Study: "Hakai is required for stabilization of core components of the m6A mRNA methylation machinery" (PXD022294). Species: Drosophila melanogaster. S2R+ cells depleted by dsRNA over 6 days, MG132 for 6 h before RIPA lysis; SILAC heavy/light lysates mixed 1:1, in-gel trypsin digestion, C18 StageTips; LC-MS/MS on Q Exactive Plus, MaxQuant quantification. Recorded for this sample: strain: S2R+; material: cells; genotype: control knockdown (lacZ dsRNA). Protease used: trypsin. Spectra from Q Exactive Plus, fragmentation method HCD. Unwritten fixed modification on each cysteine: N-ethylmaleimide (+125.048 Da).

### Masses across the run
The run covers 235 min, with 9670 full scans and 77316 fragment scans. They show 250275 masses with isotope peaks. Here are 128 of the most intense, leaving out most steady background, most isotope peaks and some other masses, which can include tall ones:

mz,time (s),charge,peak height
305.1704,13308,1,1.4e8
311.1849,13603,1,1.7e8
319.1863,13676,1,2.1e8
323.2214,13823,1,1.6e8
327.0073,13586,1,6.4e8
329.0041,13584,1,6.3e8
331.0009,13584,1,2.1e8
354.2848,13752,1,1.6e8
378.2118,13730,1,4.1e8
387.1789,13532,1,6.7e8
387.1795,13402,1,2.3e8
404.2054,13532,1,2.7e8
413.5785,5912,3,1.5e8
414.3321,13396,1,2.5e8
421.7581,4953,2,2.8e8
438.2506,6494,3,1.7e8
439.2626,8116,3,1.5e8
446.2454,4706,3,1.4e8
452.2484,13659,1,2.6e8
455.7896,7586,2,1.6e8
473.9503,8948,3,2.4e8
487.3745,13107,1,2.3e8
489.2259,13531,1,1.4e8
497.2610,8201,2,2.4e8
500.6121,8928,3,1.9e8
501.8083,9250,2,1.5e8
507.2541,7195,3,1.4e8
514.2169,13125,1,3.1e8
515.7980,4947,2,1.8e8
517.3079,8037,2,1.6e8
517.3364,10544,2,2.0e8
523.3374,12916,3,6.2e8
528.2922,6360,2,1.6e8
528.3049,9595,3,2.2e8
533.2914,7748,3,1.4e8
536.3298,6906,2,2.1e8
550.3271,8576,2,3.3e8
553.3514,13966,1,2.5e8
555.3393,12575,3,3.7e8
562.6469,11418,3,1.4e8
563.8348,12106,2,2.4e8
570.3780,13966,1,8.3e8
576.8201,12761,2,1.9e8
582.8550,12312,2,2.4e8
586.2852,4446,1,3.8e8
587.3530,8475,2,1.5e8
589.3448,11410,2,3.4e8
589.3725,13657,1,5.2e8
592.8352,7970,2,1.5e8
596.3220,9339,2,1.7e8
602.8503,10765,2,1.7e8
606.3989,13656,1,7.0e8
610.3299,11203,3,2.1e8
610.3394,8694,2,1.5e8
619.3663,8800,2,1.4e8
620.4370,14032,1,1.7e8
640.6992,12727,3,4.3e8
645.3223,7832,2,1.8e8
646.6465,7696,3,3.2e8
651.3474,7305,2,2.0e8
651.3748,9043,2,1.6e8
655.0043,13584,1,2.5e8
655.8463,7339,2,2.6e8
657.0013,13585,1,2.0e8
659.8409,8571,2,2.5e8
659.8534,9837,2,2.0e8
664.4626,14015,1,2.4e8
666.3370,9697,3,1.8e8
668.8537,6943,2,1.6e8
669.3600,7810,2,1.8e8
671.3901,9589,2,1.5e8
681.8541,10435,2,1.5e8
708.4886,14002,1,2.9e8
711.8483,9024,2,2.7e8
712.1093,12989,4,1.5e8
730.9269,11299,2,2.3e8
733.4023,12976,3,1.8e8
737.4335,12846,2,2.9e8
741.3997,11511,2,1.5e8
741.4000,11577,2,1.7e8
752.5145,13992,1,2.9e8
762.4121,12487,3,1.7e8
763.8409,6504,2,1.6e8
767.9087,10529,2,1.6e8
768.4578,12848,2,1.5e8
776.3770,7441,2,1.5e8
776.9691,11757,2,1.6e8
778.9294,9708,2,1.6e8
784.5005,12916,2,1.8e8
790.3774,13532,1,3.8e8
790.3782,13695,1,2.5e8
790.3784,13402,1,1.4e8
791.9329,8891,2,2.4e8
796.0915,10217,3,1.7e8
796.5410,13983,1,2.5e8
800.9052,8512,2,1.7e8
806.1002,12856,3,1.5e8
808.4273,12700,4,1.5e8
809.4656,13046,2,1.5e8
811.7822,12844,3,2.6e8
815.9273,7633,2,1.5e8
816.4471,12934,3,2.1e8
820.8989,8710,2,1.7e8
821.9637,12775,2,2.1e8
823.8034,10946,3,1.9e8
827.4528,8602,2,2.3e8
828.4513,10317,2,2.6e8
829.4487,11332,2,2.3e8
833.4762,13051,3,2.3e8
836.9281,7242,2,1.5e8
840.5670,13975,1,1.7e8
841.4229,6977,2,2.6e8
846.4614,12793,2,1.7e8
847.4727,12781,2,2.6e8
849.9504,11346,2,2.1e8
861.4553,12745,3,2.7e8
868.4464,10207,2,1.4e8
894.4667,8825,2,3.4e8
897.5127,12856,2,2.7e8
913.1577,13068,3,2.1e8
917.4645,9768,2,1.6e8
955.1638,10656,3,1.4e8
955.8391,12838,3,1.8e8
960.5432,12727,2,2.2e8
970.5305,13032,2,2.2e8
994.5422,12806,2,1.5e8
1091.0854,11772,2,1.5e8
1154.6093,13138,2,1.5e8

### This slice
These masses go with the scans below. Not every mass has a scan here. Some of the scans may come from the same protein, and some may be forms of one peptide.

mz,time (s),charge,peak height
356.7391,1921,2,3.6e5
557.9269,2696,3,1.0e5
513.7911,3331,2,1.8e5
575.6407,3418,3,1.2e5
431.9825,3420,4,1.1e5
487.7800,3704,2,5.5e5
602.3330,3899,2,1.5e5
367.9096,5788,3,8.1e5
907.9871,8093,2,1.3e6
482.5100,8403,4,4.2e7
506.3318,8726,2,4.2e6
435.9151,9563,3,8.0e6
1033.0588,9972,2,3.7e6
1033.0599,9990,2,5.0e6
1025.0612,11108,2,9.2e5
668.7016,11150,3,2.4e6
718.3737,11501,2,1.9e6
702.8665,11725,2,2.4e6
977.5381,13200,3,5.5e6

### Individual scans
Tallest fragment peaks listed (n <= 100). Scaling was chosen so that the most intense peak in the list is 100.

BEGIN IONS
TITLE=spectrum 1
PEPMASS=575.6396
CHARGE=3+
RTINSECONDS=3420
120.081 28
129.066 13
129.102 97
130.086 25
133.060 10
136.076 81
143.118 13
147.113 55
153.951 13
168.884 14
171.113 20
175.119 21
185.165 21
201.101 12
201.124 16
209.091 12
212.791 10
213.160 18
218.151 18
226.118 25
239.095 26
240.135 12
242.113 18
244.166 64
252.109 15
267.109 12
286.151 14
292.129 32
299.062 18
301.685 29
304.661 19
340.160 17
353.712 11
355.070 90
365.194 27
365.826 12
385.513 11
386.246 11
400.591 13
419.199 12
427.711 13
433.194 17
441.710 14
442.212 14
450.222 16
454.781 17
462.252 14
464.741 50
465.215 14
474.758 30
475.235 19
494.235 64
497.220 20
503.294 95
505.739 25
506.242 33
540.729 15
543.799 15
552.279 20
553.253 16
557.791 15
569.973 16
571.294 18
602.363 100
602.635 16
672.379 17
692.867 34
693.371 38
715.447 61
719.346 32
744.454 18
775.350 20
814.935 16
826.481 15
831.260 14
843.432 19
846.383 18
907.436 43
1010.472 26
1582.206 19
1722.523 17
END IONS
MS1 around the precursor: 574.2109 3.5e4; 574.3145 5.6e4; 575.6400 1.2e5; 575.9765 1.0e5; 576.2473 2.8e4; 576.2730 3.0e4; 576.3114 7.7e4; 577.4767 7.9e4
Fragment ions: 147.11 -> y1; 503.29 -> y5; 602.36 -> y6; 301.69 -> y6^2; 715.45 -> y7; 365.19 -> b3; 494.24 -> b4; 719.35 -> b6; 441.71 -> b7^2; 1010.47 -> b8; 505.74 -> b8^2; 129.10 -> y1-H2O; 130.09 -> y1-NH3; 826.48 -> y8-NH3; 433.19 -> b7-NH3^2; 136.08 -> immonium Y; 442.21 -> b7^2 13C
Match: INHEPQYQIVGGNKK, secure, 99%
From: Protein I'm not dead yet (Indy, Q9VVT2)

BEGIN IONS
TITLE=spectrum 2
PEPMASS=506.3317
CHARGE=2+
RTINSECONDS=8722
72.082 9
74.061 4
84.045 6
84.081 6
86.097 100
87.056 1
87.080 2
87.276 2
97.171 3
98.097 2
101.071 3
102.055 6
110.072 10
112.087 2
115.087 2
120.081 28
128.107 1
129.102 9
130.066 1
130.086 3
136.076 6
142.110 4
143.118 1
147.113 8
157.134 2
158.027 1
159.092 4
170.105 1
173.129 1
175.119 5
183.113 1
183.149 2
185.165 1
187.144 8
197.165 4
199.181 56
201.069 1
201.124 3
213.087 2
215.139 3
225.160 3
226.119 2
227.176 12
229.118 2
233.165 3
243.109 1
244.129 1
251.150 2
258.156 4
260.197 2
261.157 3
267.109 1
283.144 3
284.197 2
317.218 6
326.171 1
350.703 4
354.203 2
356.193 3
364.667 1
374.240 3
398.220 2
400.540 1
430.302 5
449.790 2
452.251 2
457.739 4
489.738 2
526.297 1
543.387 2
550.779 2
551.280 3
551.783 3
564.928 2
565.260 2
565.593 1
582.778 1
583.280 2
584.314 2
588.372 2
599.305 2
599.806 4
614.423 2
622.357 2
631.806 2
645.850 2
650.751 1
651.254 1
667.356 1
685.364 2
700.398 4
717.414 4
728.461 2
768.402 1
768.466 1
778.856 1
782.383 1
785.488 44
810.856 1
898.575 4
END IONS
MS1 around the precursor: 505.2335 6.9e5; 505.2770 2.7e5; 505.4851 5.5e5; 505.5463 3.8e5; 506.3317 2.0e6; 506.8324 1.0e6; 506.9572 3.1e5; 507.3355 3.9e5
Fragment ions: 147.11 -> y1; 260.20 -> y2; 317.22 -> y3; 430.30 -> y4; 543.39 -> y5; 614.42 -> y6; 728.46 -> y7; 785.49 -> y8; 898.58 -> y9; 449.79 -> y9^2; 227.18 -> b2; 284.20 -> b3; 129.10 -> y1-H2O; 130.09 -> y1-NH3; 768.47 -> y8-NH3; 452.25 -> b5-NH3; 199.18 -> a2; 243.11 -> int. GNA; 356.19 -> int. IGNA; 84.08 -> immonium K-NH3; 86.10 -> immonium L/I; 87.06 -> immonium N
Match: LIGNALIGLK, secure, 99%
From: Protein I'm not dead yet (Indy, Q9VVT2)

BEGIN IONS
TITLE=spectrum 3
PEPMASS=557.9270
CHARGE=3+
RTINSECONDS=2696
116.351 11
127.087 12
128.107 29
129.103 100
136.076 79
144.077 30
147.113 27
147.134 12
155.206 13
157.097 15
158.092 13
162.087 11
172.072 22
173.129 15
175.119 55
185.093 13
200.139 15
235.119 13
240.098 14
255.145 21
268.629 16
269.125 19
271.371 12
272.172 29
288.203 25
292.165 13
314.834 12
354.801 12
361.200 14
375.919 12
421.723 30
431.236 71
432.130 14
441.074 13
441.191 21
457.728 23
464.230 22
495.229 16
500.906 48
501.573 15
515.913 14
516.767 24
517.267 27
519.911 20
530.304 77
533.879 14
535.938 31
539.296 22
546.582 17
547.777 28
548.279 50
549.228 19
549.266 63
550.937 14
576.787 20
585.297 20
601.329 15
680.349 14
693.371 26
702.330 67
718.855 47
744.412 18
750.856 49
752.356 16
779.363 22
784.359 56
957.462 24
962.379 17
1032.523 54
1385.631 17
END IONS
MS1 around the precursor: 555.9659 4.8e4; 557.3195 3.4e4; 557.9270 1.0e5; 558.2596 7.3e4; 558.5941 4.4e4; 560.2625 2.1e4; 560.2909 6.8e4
Fragment ions: 175.12 -> y1; 431.24 -> y3; 530.30 -> y4; 693.37 -> y5; 1032.52 -> y9; 516.77 -> y9^2; 585.30 -> y10^2; 702.33 -> y12^2; 750.86 -> y13^2; 500.91 -> y13^3; 779.36 -> y14^2; 519.91 -> y14^3; 172.07 -> b2; 269.13 -> b3; 158.09 -> y1-NH3; 576.79 -> y10-NH3^2; 1385.63 -> y12-H2O; 718.86 -> y13-CH4SO^2; 962.38 -> b10-NH3; 144.08 -> a2; 136.08 -> immonium Y; 517.27 -> y9^2 13C
Match: NGPSM[Oxidation]HPGANYVQQR, secure, 99%
From: DNA-directed RNA polymerase subunit (CG17209-RC, I0EZ84)

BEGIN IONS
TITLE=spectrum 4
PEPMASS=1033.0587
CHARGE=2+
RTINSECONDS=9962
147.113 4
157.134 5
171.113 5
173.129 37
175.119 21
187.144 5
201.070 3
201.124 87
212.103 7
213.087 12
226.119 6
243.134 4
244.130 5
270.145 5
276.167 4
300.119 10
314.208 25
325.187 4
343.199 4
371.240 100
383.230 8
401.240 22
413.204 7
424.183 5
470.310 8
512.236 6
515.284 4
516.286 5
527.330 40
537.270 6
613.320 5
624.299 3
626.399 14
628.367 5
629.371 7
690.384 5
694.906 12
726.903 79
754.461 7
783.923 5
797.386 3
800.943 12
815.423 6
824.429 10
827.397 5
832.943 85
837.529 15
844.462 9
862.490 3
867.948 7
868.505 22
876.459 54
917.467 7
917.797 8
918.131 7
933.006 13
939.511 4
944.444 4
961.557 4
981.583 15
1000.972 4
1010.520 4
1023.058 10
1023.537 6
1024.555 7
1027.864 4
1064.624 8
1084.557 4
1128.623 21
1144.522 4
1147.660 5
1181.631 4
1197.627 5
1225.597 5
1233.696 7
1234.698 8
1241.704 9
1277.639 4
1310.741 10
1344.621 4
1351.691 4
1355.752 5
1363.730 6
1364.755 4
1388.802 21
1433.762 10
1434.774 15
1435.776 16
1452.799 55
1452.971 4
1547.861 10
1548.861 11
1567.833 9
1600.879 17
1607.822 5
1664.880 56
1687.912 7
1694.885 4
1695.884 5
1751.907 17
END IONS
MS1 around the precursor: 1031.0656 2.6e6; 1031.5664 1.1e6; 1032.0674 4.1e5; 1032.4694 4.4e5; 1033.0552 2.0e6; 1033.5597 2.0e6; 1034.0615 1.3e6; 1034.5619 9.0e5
Fragment ions: 175.12 -> y1; 371.24 -> y3; 470.31 -> y4; 527.33 -> y5; 626.40 -> y6; 754.46 -> y7; 868.51 -> y8; 981.58 -> y9; 1128.62 -> y10; 1241.70 -> y11; 1355.75 -> y12; 1452.80 -> y13; 726.90 -> y13^2; 1567.83 -> y14; 1664.88 -> y15; 832.94 -> y15^2; 1751.91 -> y16; 876.46 -> y16^2; 933.01 -> y17^2; 201.12 -> b2; 314.21 -> b3; 401.24 -> b4; 613.32 -> b6; 1197.63 -> b11; 1694.89 -> b16; 1064.62 -> y10-CH4SO; 1388.80 -> y13-CH4SO; 1435.78 -> y13-NH3; 694.91 -> y13-CH4SO^2; 1600.88 -> y15-CH4SO; 800.94 -> y15-CH4SO^2; 1687.91 -> y16-CH4SO; 844.46 -> y16-CH4SO^2; 867.95 -> y16-NH3^2; 383.23 -> b4-H2O; 173.13 -> a2; 1024.56 -> precursor-NH3^2; 212.10 -> int. PN; 213.09 -> int. PD; 300.12 -> int. SPD; 325.19 -> int. PNL; 413.20 -> int. ISPD; 424.18 -> int. PDPN; 537.27 -> int. PDPNL; 1695.88 -> b16 13C
Match: TVISPDPNLM[Oxidation]INQVGVPVR, secure, 99%
From: DNA-directed RNA polymerase subunit (CG17209-RC, I0EZ84)

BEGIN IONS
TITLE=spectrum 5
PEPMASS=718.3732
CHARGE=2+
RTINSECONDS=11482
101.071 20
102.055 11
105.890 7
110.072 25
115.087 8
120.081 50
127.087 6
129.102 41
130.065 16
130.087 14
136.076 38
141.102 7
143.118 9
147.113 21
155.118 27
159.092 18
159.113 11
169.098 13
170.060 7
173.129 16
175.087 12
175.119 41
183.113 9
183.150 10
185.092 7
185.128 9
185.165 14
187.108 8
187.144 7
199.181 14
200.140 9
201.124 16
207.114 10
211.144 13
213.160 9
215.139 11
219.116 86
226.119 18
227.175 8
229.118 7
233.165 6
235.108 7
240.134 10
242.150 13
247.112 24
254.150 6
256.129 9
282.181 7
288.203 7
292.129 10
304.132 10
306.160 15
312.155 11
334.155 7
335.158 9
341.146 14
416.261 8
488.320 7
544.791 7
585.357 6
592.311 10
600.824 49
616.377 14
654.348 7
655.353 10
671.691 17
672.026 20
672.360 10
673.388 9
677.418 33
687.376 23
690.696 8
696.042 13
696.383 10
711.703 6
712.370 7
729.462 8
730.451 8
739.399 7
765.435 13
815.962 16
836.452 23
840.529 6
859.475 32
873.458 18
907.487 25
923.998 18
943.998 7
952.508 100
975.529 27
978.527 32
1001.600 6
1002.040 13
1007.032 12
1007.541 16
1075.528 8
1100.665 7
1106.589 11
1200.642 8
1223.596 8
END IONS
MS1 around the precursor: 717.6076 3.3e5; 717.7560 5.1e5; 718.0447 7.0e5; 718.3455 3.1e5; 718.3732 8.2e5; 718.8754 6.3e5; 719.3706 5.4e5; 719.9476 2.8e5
Fragment ions: nothing assigned
Match: no reliable match

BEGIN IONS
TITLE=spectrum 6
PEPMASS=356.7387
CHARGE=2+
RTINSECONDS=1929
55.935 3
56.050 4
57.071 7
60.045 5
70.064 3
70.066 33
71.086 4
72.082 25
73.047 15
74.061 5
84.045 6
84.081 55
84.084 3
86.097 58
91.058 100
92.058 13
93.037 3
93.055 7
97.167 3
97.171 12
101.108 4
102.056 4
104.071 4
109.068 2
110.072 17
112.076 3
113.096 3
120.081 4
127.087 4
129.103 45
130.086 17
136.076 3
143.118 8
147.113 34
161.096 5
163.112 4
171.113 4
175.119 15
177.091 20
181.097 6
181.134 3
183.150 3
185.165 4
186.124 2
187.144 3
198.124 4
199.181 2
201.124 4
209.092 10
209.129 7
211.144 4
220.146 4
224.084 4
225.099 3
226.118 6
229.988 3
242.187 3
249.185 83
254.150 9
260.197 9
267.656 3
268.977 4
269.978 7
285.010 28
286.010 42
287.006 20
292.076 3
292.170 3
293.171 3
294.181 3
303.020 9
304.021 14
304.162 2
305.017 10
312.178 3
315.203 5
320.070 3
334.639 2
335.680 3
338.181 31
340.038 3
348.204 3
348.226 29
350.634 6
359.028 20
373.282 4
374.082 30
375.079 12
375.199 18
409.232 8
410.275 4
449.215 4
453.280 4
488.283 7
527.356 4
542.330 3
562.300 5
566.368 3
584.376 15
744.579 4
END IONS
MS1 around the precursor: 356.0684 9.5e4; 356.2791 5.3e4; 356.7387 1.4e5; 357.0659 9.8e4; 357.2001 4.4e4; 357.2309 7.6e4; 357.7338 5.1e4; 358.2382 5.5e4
Fragment ions: 147.11 -> y1; 260.20 -> y2; 373.28 -> y3; 527.36 -> y5; 584.38 -> y6; 186.12 -> b2; 453.28 -> b5; 566.37 -> b6; 129.10 -> y1-H2O; 130.09 -> y1-NH3; 242.19 -> y2-H2O; 101.11 -> a1; 348.23 -> precursor-NH3^2; 70.07 -> immonium P; 84.08 -> immonium K-NH3; 86.10 -> immonium L/I
Match: KGPGLLK, secure, 98%
From: DNA-directed RNA polymerase subunit (CG17209-RC, I0EZ84)

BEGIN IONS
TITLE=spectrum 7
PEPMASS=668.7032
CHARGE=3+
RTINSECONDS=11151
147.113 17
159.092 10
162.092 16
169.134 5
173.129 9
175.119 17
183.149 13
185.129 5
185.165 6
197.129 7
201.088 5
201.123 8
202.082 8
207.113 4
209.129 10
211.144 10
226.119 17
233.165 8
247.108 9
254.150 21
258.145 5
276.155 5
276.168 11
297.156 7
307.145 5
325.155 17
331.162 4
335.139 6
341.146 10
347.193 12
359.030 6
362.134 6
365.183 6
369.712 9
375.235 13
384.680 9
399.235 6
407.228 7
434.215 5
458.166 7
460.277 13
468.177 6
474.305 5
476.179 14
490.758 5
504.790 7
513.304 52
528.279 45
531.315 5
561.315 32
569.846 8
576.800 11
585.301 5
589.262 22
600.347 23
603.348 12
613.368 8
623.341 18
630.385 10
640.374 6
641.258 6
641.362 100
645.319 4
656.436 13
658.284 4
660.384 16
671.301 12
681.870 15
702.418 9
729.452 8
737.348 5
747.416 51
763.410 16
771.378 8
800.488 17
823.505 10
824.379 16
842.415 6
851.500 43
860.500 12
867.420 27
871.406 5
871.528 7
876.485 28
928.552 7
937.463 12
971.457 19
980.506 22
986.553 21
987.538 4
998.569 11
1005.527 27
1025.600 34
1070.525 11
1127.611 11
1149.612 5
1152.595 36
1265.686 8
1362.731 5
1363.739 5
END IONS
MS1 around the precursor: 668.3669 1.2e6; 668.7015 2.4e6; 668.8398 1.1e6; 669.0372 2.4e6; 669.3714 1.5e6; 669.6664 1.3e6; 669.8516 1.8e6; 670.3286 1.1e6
Fragment ions: nothing assigned
Match: no confident match

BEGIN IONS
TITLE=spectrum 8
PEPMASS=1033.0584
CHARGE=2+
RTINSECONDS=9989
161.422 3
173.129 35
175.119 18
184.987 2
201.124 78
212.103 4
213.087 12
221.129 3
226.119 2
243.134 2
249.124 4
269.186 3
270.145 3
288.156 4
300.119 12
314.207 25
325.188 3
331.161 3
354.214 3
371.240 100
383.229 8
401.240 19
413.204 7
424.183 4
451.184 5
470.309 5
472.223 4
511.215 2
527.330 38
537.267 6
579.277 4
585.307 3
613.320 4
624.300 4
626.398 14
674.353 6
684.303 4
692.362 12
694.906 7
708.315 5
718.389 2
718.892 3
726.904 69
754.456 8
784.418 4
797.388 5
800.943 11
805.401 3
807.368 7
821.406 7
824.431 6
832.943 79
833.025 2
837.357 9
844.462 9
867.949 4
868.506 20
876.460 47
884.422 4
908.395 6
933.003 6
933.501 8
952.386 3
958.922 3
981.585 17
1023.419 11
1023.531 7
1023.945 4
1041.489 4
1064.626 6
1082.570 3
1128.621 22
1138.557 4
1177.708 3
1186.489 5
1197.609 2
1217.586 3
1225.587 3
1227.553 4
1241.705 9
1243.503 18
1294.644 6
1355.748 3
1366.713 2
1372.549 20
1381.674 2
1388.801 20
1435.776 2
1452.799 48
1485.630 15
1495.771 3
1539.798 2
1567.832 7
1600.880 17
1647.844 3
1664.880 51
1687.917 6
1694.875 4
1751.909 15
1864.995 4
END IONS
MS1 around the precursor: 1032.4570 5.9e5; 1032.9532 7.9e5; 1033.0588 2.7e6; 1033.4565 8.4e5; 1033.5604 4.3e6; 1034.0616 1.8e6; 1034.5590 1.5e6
The same precursor as scan 4 and at about the same time. The peaks in common include that scan's y13, y13^2, y14, y15, y15^2, y16, y16^2 and y17^2.
Fragment ions: 175.12 -> y1; 371.24 -> y3; 470.31 -> y4; 527.33 -> y5; 626.40 -> y6; 754.46 -> y7; 868.51 -> y8; 981.59 -> y9; 1128.62 -> y10; 1241.71 -> y11; 1355.75 -> y12; 1452.80 -> y13; 726.90 -> y13^2; 1567.83 -> y14; 784.42 -> y14^2; 1664.88 -> y15; 832.94 -> y15^2; 1751.91 -> y16; 876.46 -> y16^2; 1865.00 -> y17; 933.00 -> y17^2; 201.12 -> b2; 314.21 -> b3; 401.24 -> b4; 613.32 -> b6; 1197.61 -> b11; 1694.88 -> b16; 354.21 -> y3-NH3; 1064.63 -> y10-CH4SO; 1177.71 -> y11-CH4SO; 1388.80 -> y13-CH4SO; 1435.78 -> y13-NH3; 694.91 -> y13-CH4SO^2; 718.39 -> y13-NH3^2; 1600.88 -> y15-CH4SO; 1647.84 -> y15-NH3; 800.94 -> y15-CH4SO^2; 1687.92 -> y16-CH4SO; 844.46 -> y16-CH4SO^2; 867.95 -> y16-NH3^2; 383.23 -> b4-H2O; 692.36 -> b7-H2O; 1294.64 -> b12-NH3; 173.13 -> a2; 212.10 -> int. PN; 213.09 -> int. PD; 300.12 -> int. SPD; 325.19 -> int. PNL; 413.20 -> int. ISPD; 424.18 -> int. PDPN; 472.22 -> int. PNLM[Oxidation]; 537.27 -> int. PDPNL; 585.31 -> int. PNLM[Oxidation]I; 684.30 -> int. PDPNLM[Oxidation]; 718.89 -> y13-NH3^2 13C; 933.50 -> y17^2 13C
Match: TVISPDPNLM[Oxidation]INQVGVPVR, secure, 99%
From: DNA-directed RNA polymerase subunit (CG17209-RC, I0EZ84)

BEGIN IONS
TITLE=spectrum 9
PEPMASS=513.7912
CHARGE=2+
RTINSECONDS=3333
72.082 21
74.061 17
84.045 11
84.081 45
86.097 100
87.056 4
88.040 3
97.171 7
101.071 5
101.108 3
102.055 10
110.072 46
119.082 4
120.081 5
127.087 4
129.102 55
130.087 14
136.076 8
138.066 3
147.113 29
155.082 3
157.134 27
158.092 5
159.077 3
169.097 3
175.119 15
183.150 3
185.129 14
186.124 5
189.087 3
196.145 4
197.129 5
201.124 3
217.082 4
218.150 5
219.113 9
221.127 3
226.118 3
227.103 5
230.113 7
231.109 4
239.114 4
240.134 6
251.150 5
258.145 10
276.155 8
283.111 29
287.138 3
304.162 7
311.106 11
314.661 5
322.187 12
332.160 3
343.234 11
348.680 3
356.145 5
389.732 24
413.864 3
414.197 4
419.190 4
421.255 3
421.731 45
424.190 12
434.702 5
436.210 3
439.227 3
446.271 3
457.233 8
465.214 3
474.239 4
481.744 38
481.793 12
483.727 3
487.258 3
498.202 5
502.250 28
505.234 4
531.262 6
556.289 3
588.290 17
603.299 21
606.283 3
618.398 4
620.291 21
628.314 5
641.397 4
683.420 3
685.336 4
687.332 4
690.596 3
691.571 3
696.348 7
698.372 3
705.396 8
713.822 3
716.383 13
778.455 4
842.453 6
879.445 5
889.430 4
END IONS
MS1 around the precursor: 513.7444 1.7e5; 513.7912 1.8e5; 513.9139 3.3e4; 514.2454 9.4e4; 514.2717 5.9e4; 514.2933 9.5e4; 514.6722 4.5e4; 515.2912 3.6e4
Fragment ions: 147.11 -> y1; 218.15 -> y2; 705.40 -> y6; 842.45 -> y7; 421.73 -> y7^2; 185.13 -> b2; 322.19 -> b3; 421.26 -> b4; 696.35 -> b6; 348.68 -> b6^2; 129.10 -> y1-H2O; 130.09 -> y1-NH3; 201.12 -> y2-NH3; 641.40 -> y6-CH4SO; 778.46 -> y7-CH4SO; 389.73 -> y7-CH4SO^2; 157.13 -> a2; 481.79 -> precursor-CH4SO^2; 72.08 -> immonium V; 84.05 -> immonium Q-NH3; 84.08 -> immonium K-NH3; 86.10 -> immonium L/I; 101.07 -> immonium Q; 101.11 -> immonium K; 110.07 -> immonium H
Match: ALHVQM[Oxidation]LAK, favoured, 70%
From: DNA-directed RNA polymerase subunit (CG17209-RC, I0EZ84), if the peptide is right

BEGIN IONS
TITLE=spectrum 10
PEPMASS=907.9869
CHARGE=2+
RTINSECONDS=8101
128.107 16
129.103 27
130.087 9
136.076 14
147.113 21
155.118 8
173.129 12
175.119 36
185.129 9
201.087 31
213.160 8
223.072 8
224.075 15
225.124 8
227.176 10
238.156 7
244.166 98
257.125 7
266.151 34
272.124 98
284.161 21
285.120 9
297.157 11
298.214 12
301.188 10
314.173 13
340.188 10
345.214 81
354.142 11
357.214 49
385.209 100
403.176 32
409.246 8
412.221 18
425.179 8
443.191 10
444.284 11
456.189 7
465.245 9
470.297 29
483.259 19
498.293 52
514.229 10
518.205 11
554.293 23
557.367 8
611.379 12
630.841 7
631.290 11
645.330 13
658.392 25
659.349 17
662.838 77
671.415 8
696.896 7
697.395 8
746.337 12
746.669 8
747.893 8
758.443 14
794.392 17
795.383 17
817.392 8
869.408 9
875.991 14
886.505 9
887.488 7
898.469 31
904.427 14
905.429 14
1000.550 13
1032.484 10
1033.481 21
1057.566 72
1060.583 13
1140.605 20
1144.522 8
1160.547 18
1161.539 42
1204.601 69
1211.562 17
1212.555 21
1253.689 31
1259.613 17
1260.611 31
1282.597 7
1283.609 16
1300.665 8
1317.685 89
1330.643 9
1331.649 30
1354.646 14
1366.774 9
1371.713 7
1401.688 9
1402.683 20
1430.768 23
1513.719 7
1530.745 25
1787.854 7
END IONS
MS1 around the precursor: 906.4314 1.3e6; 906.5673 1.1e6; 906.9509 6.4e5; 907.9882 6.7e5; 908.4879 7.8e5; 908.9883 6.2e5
Fragment ions: 147.11 -> y1; 244.17 -> y2; 345.21 -> y3; 444.28 -> y4; 557.37 -> y5; 671.42 -> y6; 758.44 -> y7; 886.51 -> y8; 1000.55 -> y9; 1057.57 -> y10; 1204.60 -> y11; 1317.69 -> y12; 659.35 -> y12^2; 1430.77 -> y13; 201.09 -> b2; 272.12 -> b3; 385.21 -> b4; 498.29 -> b5; 611.38 -> b6; 129.10 -> y1-H2O; 130.09 -> y1-NH3; 1140.61 -> y11-CH4SO; 1253.69 -> y12-CH4SO; 1300.67 -> y12-NH3; 1366.77 -> y13-CH4SO; 357.21 -> a4; 470.30 -> a5; 875.99 -> precursor-CH4SO^2; 185.13 -> int. AL; 213.16 -> int. LV; 227.18 -> int. LI; 298.21 -> int. ALI; 314.17 -> int. EAL
Match: AEALILM[Oxidation]GNQSNLVTPK, secure, 99%
From: DNA-directed RNA polymerase subunit (CG17209-RC, I0EZ84)

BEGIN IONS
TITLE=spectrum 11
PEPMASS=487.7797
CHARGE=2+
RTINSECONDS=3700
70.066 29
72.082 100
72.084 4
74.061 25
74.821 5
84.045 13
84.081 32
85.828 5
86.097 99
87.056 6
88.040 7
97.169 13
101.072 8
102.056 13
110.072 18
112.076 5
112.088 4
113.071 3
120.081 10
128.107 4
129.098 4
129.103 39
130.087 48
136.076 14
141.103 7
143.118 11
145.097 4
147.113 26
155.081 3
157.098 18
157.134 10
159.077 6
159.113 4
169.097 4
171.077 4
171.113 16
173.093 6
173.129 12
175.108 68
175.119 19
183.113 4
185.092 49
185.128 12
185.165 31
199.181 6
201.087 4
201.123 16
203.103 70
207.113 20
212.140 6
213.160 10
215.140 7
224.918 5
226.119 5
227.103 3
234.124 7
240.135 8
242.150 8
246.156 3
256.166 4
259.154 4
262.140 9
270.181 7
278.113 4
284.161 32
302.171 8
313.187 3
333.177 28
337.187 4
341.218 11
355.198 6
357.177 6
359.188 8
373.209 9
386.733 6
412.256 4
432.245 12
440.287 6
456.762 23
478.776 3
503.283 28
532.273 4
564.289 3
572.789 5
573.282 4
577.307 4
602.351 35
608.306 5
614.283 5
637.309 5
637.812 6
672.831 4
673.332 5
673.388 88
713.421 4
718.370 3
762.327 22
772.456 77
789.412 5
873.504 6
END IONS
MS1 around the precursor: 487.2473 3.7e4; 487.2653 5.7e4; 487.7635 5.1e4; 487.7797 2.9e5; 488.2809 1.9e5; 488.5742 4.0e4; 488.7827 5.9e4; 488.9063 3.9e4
Fragment ions: 147.11 -> y1; 262.14 -> y2; 333.18 -> y3; 432.25 -> y4; 503.28 -> y5; 602.35 -> y6; 673.39 -> y7; 772.46 -> y8; 386.73 -> y8^2; 873.50 -> y9; 203.10 -> b2; 302.17 -> b3; 373.21 -> b4; 713.42 -> b8; 129.10 -> y1-H2O; 130.09 -> y1-NH3; 185.09 -> b2-H2O; 284.16 -> b3-H2O; 355.20 -> b4-H2O; 74.06 -> a1; 175.11 -> a2; 478.78 -> precursor-H2O^2; 143.12 -> int. VA-CO; 171.11 -> int. VA; 173.13 -> int. TV-CO; 183.11 -> int. TV-H2O; 201.12 -> int. TV; 242.15 -> int. AVA; 270.18 -> int. VAV; 341.22 -> int. VAVA; 357.18 -> int. AVAD; 72.08 -> immonium V; 84.08 -> immonium K-NH3; 88.04 -> immonium D
Match: TTVAVAVADK, secure, 99%
From: Polycomb group protein Asx (Asx, Q9V727)

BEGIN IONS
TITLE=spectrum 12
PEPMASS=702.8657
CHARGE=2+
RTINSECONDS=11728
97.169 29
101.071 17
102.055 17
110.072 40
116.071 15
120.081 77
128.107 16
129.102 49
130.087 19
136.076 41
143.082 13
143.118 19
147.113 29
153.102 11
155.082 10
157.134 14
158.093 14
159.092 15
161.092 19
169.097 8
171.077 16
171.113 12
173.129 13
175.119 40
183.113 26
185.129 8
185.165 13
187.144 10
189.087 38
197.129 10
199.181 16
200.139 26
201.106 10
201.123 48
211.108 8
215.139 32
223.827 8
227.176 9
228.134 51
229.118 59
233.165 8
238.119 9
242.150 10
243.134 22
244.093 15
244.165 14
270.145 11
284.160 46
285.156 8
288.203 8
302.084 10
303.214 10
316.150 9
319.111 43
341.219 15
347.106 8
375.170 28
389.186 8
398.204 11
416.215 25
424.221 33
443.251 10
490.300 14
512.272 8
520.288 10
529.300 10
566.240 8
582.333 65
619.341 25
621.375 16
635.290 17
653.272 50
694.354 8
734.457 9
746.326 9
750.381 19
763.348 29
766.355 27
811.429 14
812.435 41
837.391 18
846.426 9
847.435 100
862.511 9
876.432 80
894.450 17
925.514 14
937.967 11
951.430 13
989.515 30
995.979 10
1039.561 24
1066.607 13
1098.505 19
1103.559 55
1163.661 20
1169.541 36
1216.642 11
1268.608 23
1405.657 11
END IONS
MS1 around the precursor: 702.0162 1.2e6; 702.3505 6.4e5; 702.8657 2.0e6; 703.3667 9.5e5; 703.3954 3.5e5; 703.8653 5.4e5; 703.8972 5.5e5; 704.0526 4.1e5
Fragment ions: 147.11 -> y1; 375.17 -> y2; 635.29 -> y4; 763.35 -> y5; 876.43 -> y6; 989.52 -> y7; 1103.56 -> y8; 1216.64 -> y9; 189.09 -> b2; 416.22 -> b4; 529.30 -> b5; 129.10 -> y1-H2O; 130.09 -> y1-NH3; 746.33 -> y5-NH3; 812.44 -> y6-CH4SO; 925.51 -> y7-CH4SO; 1039.56 -> y8-CH4SO; 171.08 -> b2-H2O; 284.16 -> b3-H2O; 398.20 -> b4-H2O; 512.27 -> b5-NH3; 161.09 -> a2; 694.35 -> precursor-NH3^2; 341.22 -> int. INI; 389.19 -> int. LQM[Oxidation]; 101.07 -> immonium Q
Match: STINILQM[Oxidation]ICK, secure, 99%
From: DNA-directed RNA polymerase subunit (CG17209-RC, I0EZ84)
Likely interfering peptide: LDSPATLHVAFNALSCYR [z=3] - 175.12 -> y1; 229.12 -> b2; 316.15 -> b3; 566.24 -> y3; 653.27 -> y4; 766.36 -> y5; 837.39 -> y6; 951.43 -> y7; 1098.51 -> y8; 1169.54 -> y9; 1268.61 -> y10

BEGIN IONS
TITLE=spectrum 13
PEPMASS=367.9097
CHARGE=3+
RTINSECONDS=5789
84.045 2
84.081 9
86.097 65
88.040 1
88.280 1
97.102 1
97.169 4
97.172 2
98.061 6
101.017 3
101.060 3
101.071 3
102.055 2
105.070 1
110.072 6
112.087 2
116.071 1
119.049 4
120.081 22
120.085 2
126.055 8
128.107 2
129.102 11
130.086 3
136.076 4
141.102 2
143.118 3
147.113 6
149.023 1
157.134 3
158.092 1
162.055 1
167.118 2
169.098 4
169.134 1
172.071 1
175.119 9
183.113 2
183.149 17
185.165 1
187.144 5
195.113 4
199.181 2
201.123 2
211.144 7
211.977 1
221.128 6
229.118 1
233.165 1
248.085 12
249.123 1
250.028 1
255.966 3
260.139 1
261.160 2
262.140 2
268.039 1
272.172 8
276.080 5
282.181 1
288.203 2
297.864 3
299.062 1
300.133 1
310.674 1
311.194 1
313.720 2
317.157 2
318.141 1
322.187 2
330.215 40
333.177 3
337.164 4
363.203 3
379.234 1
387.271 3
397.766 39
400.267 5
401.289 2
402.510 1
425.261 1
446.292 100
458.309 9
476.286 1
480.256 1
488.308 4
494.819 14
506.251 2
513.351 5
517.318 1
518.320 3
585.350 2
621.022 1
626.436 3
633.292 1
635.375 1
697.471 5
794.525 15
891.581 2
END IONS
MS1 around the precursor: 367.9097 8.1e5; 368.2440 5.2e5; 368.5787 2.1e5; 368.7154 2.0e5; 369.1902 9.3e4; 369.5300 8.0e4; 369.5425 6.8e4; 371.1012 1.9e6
Fragment ions: 175.12 -> y1; 272.17 -> y2; 400.27 -> y3; 513.35 -> y4; 626.44 -> y5; 313.72 -> y5^2; 697.47 -> y6; 794.53 -> y7; 397.77 -> y7^2; 891.58 -> y8; 446.29 -> y8^2; 297.86 -> y8^3; 494.82 -> y9^2; 330.22 -> y9^3; 211.14 -> b2; 476.29 -> b5; 158.09 -> y1-NH3; 183.15 -> a2; 141.10 -> int. PA-CO; 167.12 -> int. PP-CO; 169.10 -> int. PA; 195.11 -> int. PP; 282.18 -> int. PAL; 363.20 -> int. PPPA; 379.23 -> int. PPAL; 84.08 -> immonium K-NH3; 86.10 -> immonium L/I; 112.09 -> immonium R-NH3
Match: LPPPALLKPR, secure, 99%
From: DNA-directed RNA polymerase subunit (CG17209-RC, I0EZ84)

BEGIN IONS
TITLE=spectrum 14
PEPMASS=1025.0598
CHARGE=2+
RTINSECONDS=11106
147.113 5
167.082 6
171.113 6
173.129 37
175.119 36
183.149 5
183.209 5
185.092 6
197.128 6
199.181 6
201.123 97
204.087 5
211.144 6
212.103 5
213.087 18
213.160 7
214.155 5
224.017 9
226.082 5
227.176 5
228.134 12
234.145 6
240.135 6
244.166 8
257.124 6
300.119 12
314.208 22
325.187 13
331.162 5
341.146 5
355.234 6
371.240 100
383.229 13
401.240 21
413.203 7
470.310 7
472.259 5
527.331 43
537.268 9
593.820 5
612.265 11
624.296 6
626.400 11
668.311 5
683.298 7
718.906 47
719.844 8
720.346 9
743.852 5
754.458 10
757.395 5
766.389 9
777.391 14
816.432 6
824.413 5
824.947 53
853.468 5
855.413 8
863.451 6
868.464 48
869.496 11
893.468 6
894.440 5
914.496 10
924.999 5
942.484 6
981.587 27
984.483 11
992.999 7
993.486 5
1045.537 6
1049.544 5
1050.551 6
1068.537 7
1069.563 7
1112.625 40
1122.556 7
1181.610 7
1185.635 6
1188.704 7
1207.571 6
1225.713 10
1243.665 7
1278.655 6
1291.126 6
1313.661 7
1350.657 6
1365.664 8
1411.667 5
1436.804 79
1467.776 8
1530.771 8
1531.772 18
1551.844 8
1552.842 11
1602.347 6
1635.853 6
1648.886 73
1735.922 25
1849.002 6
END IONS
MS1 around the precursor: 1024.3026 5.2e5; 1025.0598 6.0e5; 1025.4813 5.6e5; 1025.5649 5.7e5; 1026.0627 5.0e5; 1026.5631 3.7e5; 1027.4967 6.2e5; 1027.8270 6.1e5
Relative to scan 8, the neutral mass is about 16.00 Da lighter. The peaks in common include scan 8's b4, y1, y3, y4, y5, y6, y7 and y9. Shifted by that mass, divided by the ion's charge: that scan's y10 to 1112.63, y11 to 1225.71, y13 to 1436.80, y13^2 to 718.91, y14 to 1551.84.
Fragment ions: 175.12 -> y1; 371.24 -> y3; 470.31 -> y4; 527.33 -> y5; 626.40 -> y6; 754.46 -> y7; 981.59 -> y9; 1112.63 -> y10; 1225.71 -> y11; 1436.80 -> y13; 718.91 -> y13^2; 1551.84 -> y14; 1648.89 -> y15; 824.95 -> y15^2; 1735.92 -> y16; 868.46 -> y16^2; 1849.00 -> y17; 925.00 -> y17^2; 201.12 -> b2; 314.21 -> b3; 401.24 -> b4; 824.41 -> b8; 1068.54 -> b10; 816.43 -> y15-NH3^2; 383.23 -> b4-H2O; 173.13 -> a2; 167.08 -> int. SP-H2O; 185.09 -> int. SP; 197.13 -> int. VP; 212.10 -> int. PN; 213.09 -> int. PD; 213.16 -> int. VI; 228.13 -> int. NL; 300.12 -> int. SPD; 325.19 -> int. PNL; 413.20 -> int. ISPD; 472.26 -> int. NLMI; 537.27 -> int. PDPNL; 668.31 -> int. PDPNLM; 1552.84 -> y14 13C
Match: TVISPDPNLMINQVGVPVR, secure, 99%
From: DNA-directed RNA polymerase subunit (CG17209-RC, I0EZ84)

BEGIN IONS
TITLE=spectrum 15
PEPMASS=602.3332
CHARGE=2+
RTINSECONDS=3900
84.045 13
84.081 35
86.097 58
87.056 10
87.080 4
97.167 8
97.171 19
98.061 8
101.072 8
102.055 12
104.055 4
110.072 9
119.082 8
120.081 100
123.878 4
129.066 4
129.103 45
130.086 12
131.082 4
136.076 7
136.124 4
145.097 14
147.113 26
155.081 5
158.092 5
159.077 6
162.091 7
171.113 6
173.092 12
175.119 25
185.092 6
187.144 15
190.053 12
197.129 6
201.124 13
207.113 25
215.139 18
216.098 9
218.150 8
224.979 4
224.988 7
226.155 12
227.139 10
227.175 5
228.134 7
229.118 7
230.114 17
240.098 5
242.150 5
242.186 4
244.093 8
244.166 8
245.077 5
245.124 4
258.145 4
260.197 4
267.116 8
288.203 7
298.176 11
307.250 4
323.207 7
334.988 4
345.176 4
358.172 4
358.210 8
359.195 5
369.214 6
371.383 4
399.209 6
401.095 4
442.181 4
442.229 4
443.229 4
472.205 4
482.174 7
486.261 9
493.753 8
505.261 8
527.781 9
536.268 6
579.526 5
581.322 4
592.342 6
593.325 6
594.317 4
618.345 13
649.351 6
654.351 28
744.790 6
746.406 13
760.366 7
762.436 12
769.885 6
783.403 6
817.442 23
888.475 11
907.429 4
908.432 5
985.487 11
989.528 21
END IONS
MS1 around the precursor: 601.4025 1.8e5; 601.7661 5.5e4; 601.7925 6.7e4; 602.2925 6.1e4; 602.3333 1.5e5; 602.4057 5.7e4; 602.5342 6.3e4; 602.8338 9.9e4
Fragment ions: 147.11 -> y1; 505.26 -> y4; 618.35 -> y5; 746.41 -> y6; 817.44 -> y7; 888.48 -> y8; 989.53 -> y9; 215.14 -> b2; 129.10 -> y1-H2O; 130.09 -> y1-NH3; 358.21 -> y3-H2O; 359.20 -> y3-NH3; 486.26 -> y9-H2O^2; 197.13 -> b2-H2O; 298.18 -> b3-H2O; 369.21 -> b4-H2O; 187.14 -> a2; 593.33 -> precursor-H2O^2; 345.18 -> int. TTAA; 442.23 -> int. AQIE; 84.05 -> immonium E-H2O; 84.08 -> immonium K-NH3; 86.10 -> immonium L/I; 101.07 -> immonium Q; 102.06 -> immonium E
Match: LTTAAQIEQTK, secure, 99%
From: Polycomb group protein Asx (Asx, Q9V727)

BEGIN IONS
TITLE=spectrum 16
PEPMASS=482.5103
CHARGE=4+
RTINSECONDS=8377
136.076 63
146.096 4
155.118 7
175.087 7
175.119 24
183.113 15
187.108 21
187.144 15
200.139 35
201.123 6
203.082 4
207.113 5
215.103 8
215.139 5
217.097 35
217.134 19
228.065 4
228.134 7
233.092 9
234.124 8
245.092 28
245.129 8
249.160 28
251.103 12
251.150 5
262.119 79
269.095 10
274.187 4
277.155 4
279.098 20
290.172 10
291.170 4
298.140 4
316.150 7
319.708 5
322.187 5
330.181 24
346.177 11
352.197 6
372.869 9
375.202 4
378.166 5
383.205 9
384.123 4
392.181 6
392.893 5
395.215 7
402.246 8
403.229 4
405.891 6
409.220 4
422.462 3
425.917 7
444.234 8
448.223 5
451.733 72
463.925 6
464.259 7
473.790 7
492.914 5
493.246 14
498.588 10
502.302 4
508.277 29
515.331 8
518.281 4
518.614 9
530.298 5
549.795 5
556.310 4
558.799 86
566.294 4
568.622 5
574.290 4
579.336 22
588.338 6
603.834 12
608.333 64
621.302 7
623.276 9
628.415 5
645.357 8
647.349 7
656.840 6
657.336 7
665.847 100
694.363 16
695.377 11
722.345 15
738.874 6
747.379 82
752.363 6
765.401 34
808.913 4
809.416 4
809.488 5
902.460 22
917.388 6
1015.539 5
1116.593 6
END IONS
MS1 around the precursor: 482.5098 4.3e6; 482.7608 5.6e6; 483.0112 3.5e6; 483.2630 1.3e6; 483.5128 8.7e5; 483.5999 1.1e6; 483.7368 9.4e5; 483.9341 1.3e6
Fragment ions: nothing assigned
Match: no reliable match

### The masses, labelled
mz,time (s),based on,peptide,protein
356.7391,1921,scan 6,KGPGLLK,DNA-directed RNA polymerase subunit (I0EZ84)
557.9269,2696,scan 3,NGPSM[Oxidation]HPGANYVQQR,DNA-directed RNA polymerase subunit (I0EZ84)
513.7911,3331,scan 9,ALHVQM[Oxidation]LAK (uncertain),"DNA-directed RNA polymerase subunit (I0EZ84), if the peptide is right"
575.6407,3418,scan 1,INHEPQYQIVGGNKK,Indy
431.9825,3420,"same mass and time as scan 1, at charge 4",INHEPQYQIVGGNKK,Indy
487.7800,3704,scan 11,TTVAVAVADK,Asx
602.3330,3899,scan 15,LTTAAQIEQTK,Asx
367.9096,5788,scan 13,LPPPALLKPR,DNA-directed RNA polymerase subunit (I0EZ84)
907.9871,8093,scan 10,AEALILM[Oxidation]GNQSNLVTPK,DNA-directed RNA polymerase subunit (I0EZ84)
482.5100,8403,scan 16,unknown,-
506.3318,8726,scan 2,LIGNALIGLK,Indy
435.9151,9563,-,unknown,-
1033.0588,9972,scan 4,TVISPDPNLM[Oxidation]INQVGVPVR,DNA-directed RNA polymerase subunit (I0EZ84)
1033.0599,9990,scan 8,TVISPDPNLM[Oxidation]INQVGVPVR,DNA-directed RNA polymerase subunit (I0EZ84)
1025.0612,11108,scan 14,TVISPDPNLMINQVGVPVR,DNA-directed RNA polymerase subunit (I0EZ84)
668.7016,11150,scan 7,unknown,-
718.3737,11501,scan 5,unknown,-
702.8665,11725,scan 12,STINILQM[Oxidation]ICK,DNA-directed RNA polymerase subunit (I0EZ84)
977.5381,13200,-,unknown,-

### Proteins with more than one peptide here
- Scans 1 and 2: 2 peptides of Protein I'm not dead yet (Indy, Q9VVT2). These scans cover residues 196-210 and 447-456 of its 590 residues.
- Scans 3, 4, 6, 8, 10, 12, 13 and 14: 6 peptides of DNA-directed RNA polymerase subunit (CG17209-RC, I0EZ84). These scans cover residues 125-135, 193-199, 393-411, 436-450, 543-559 and 609-618 of its 1410 residues. Scan 9 may belong here too.
- Scans 11 and 15: 2 peptides of Polycomb group protein Asx (Asx, Q9V727). These scans cover residues 196-206 and 400-409 of its 1669 residues.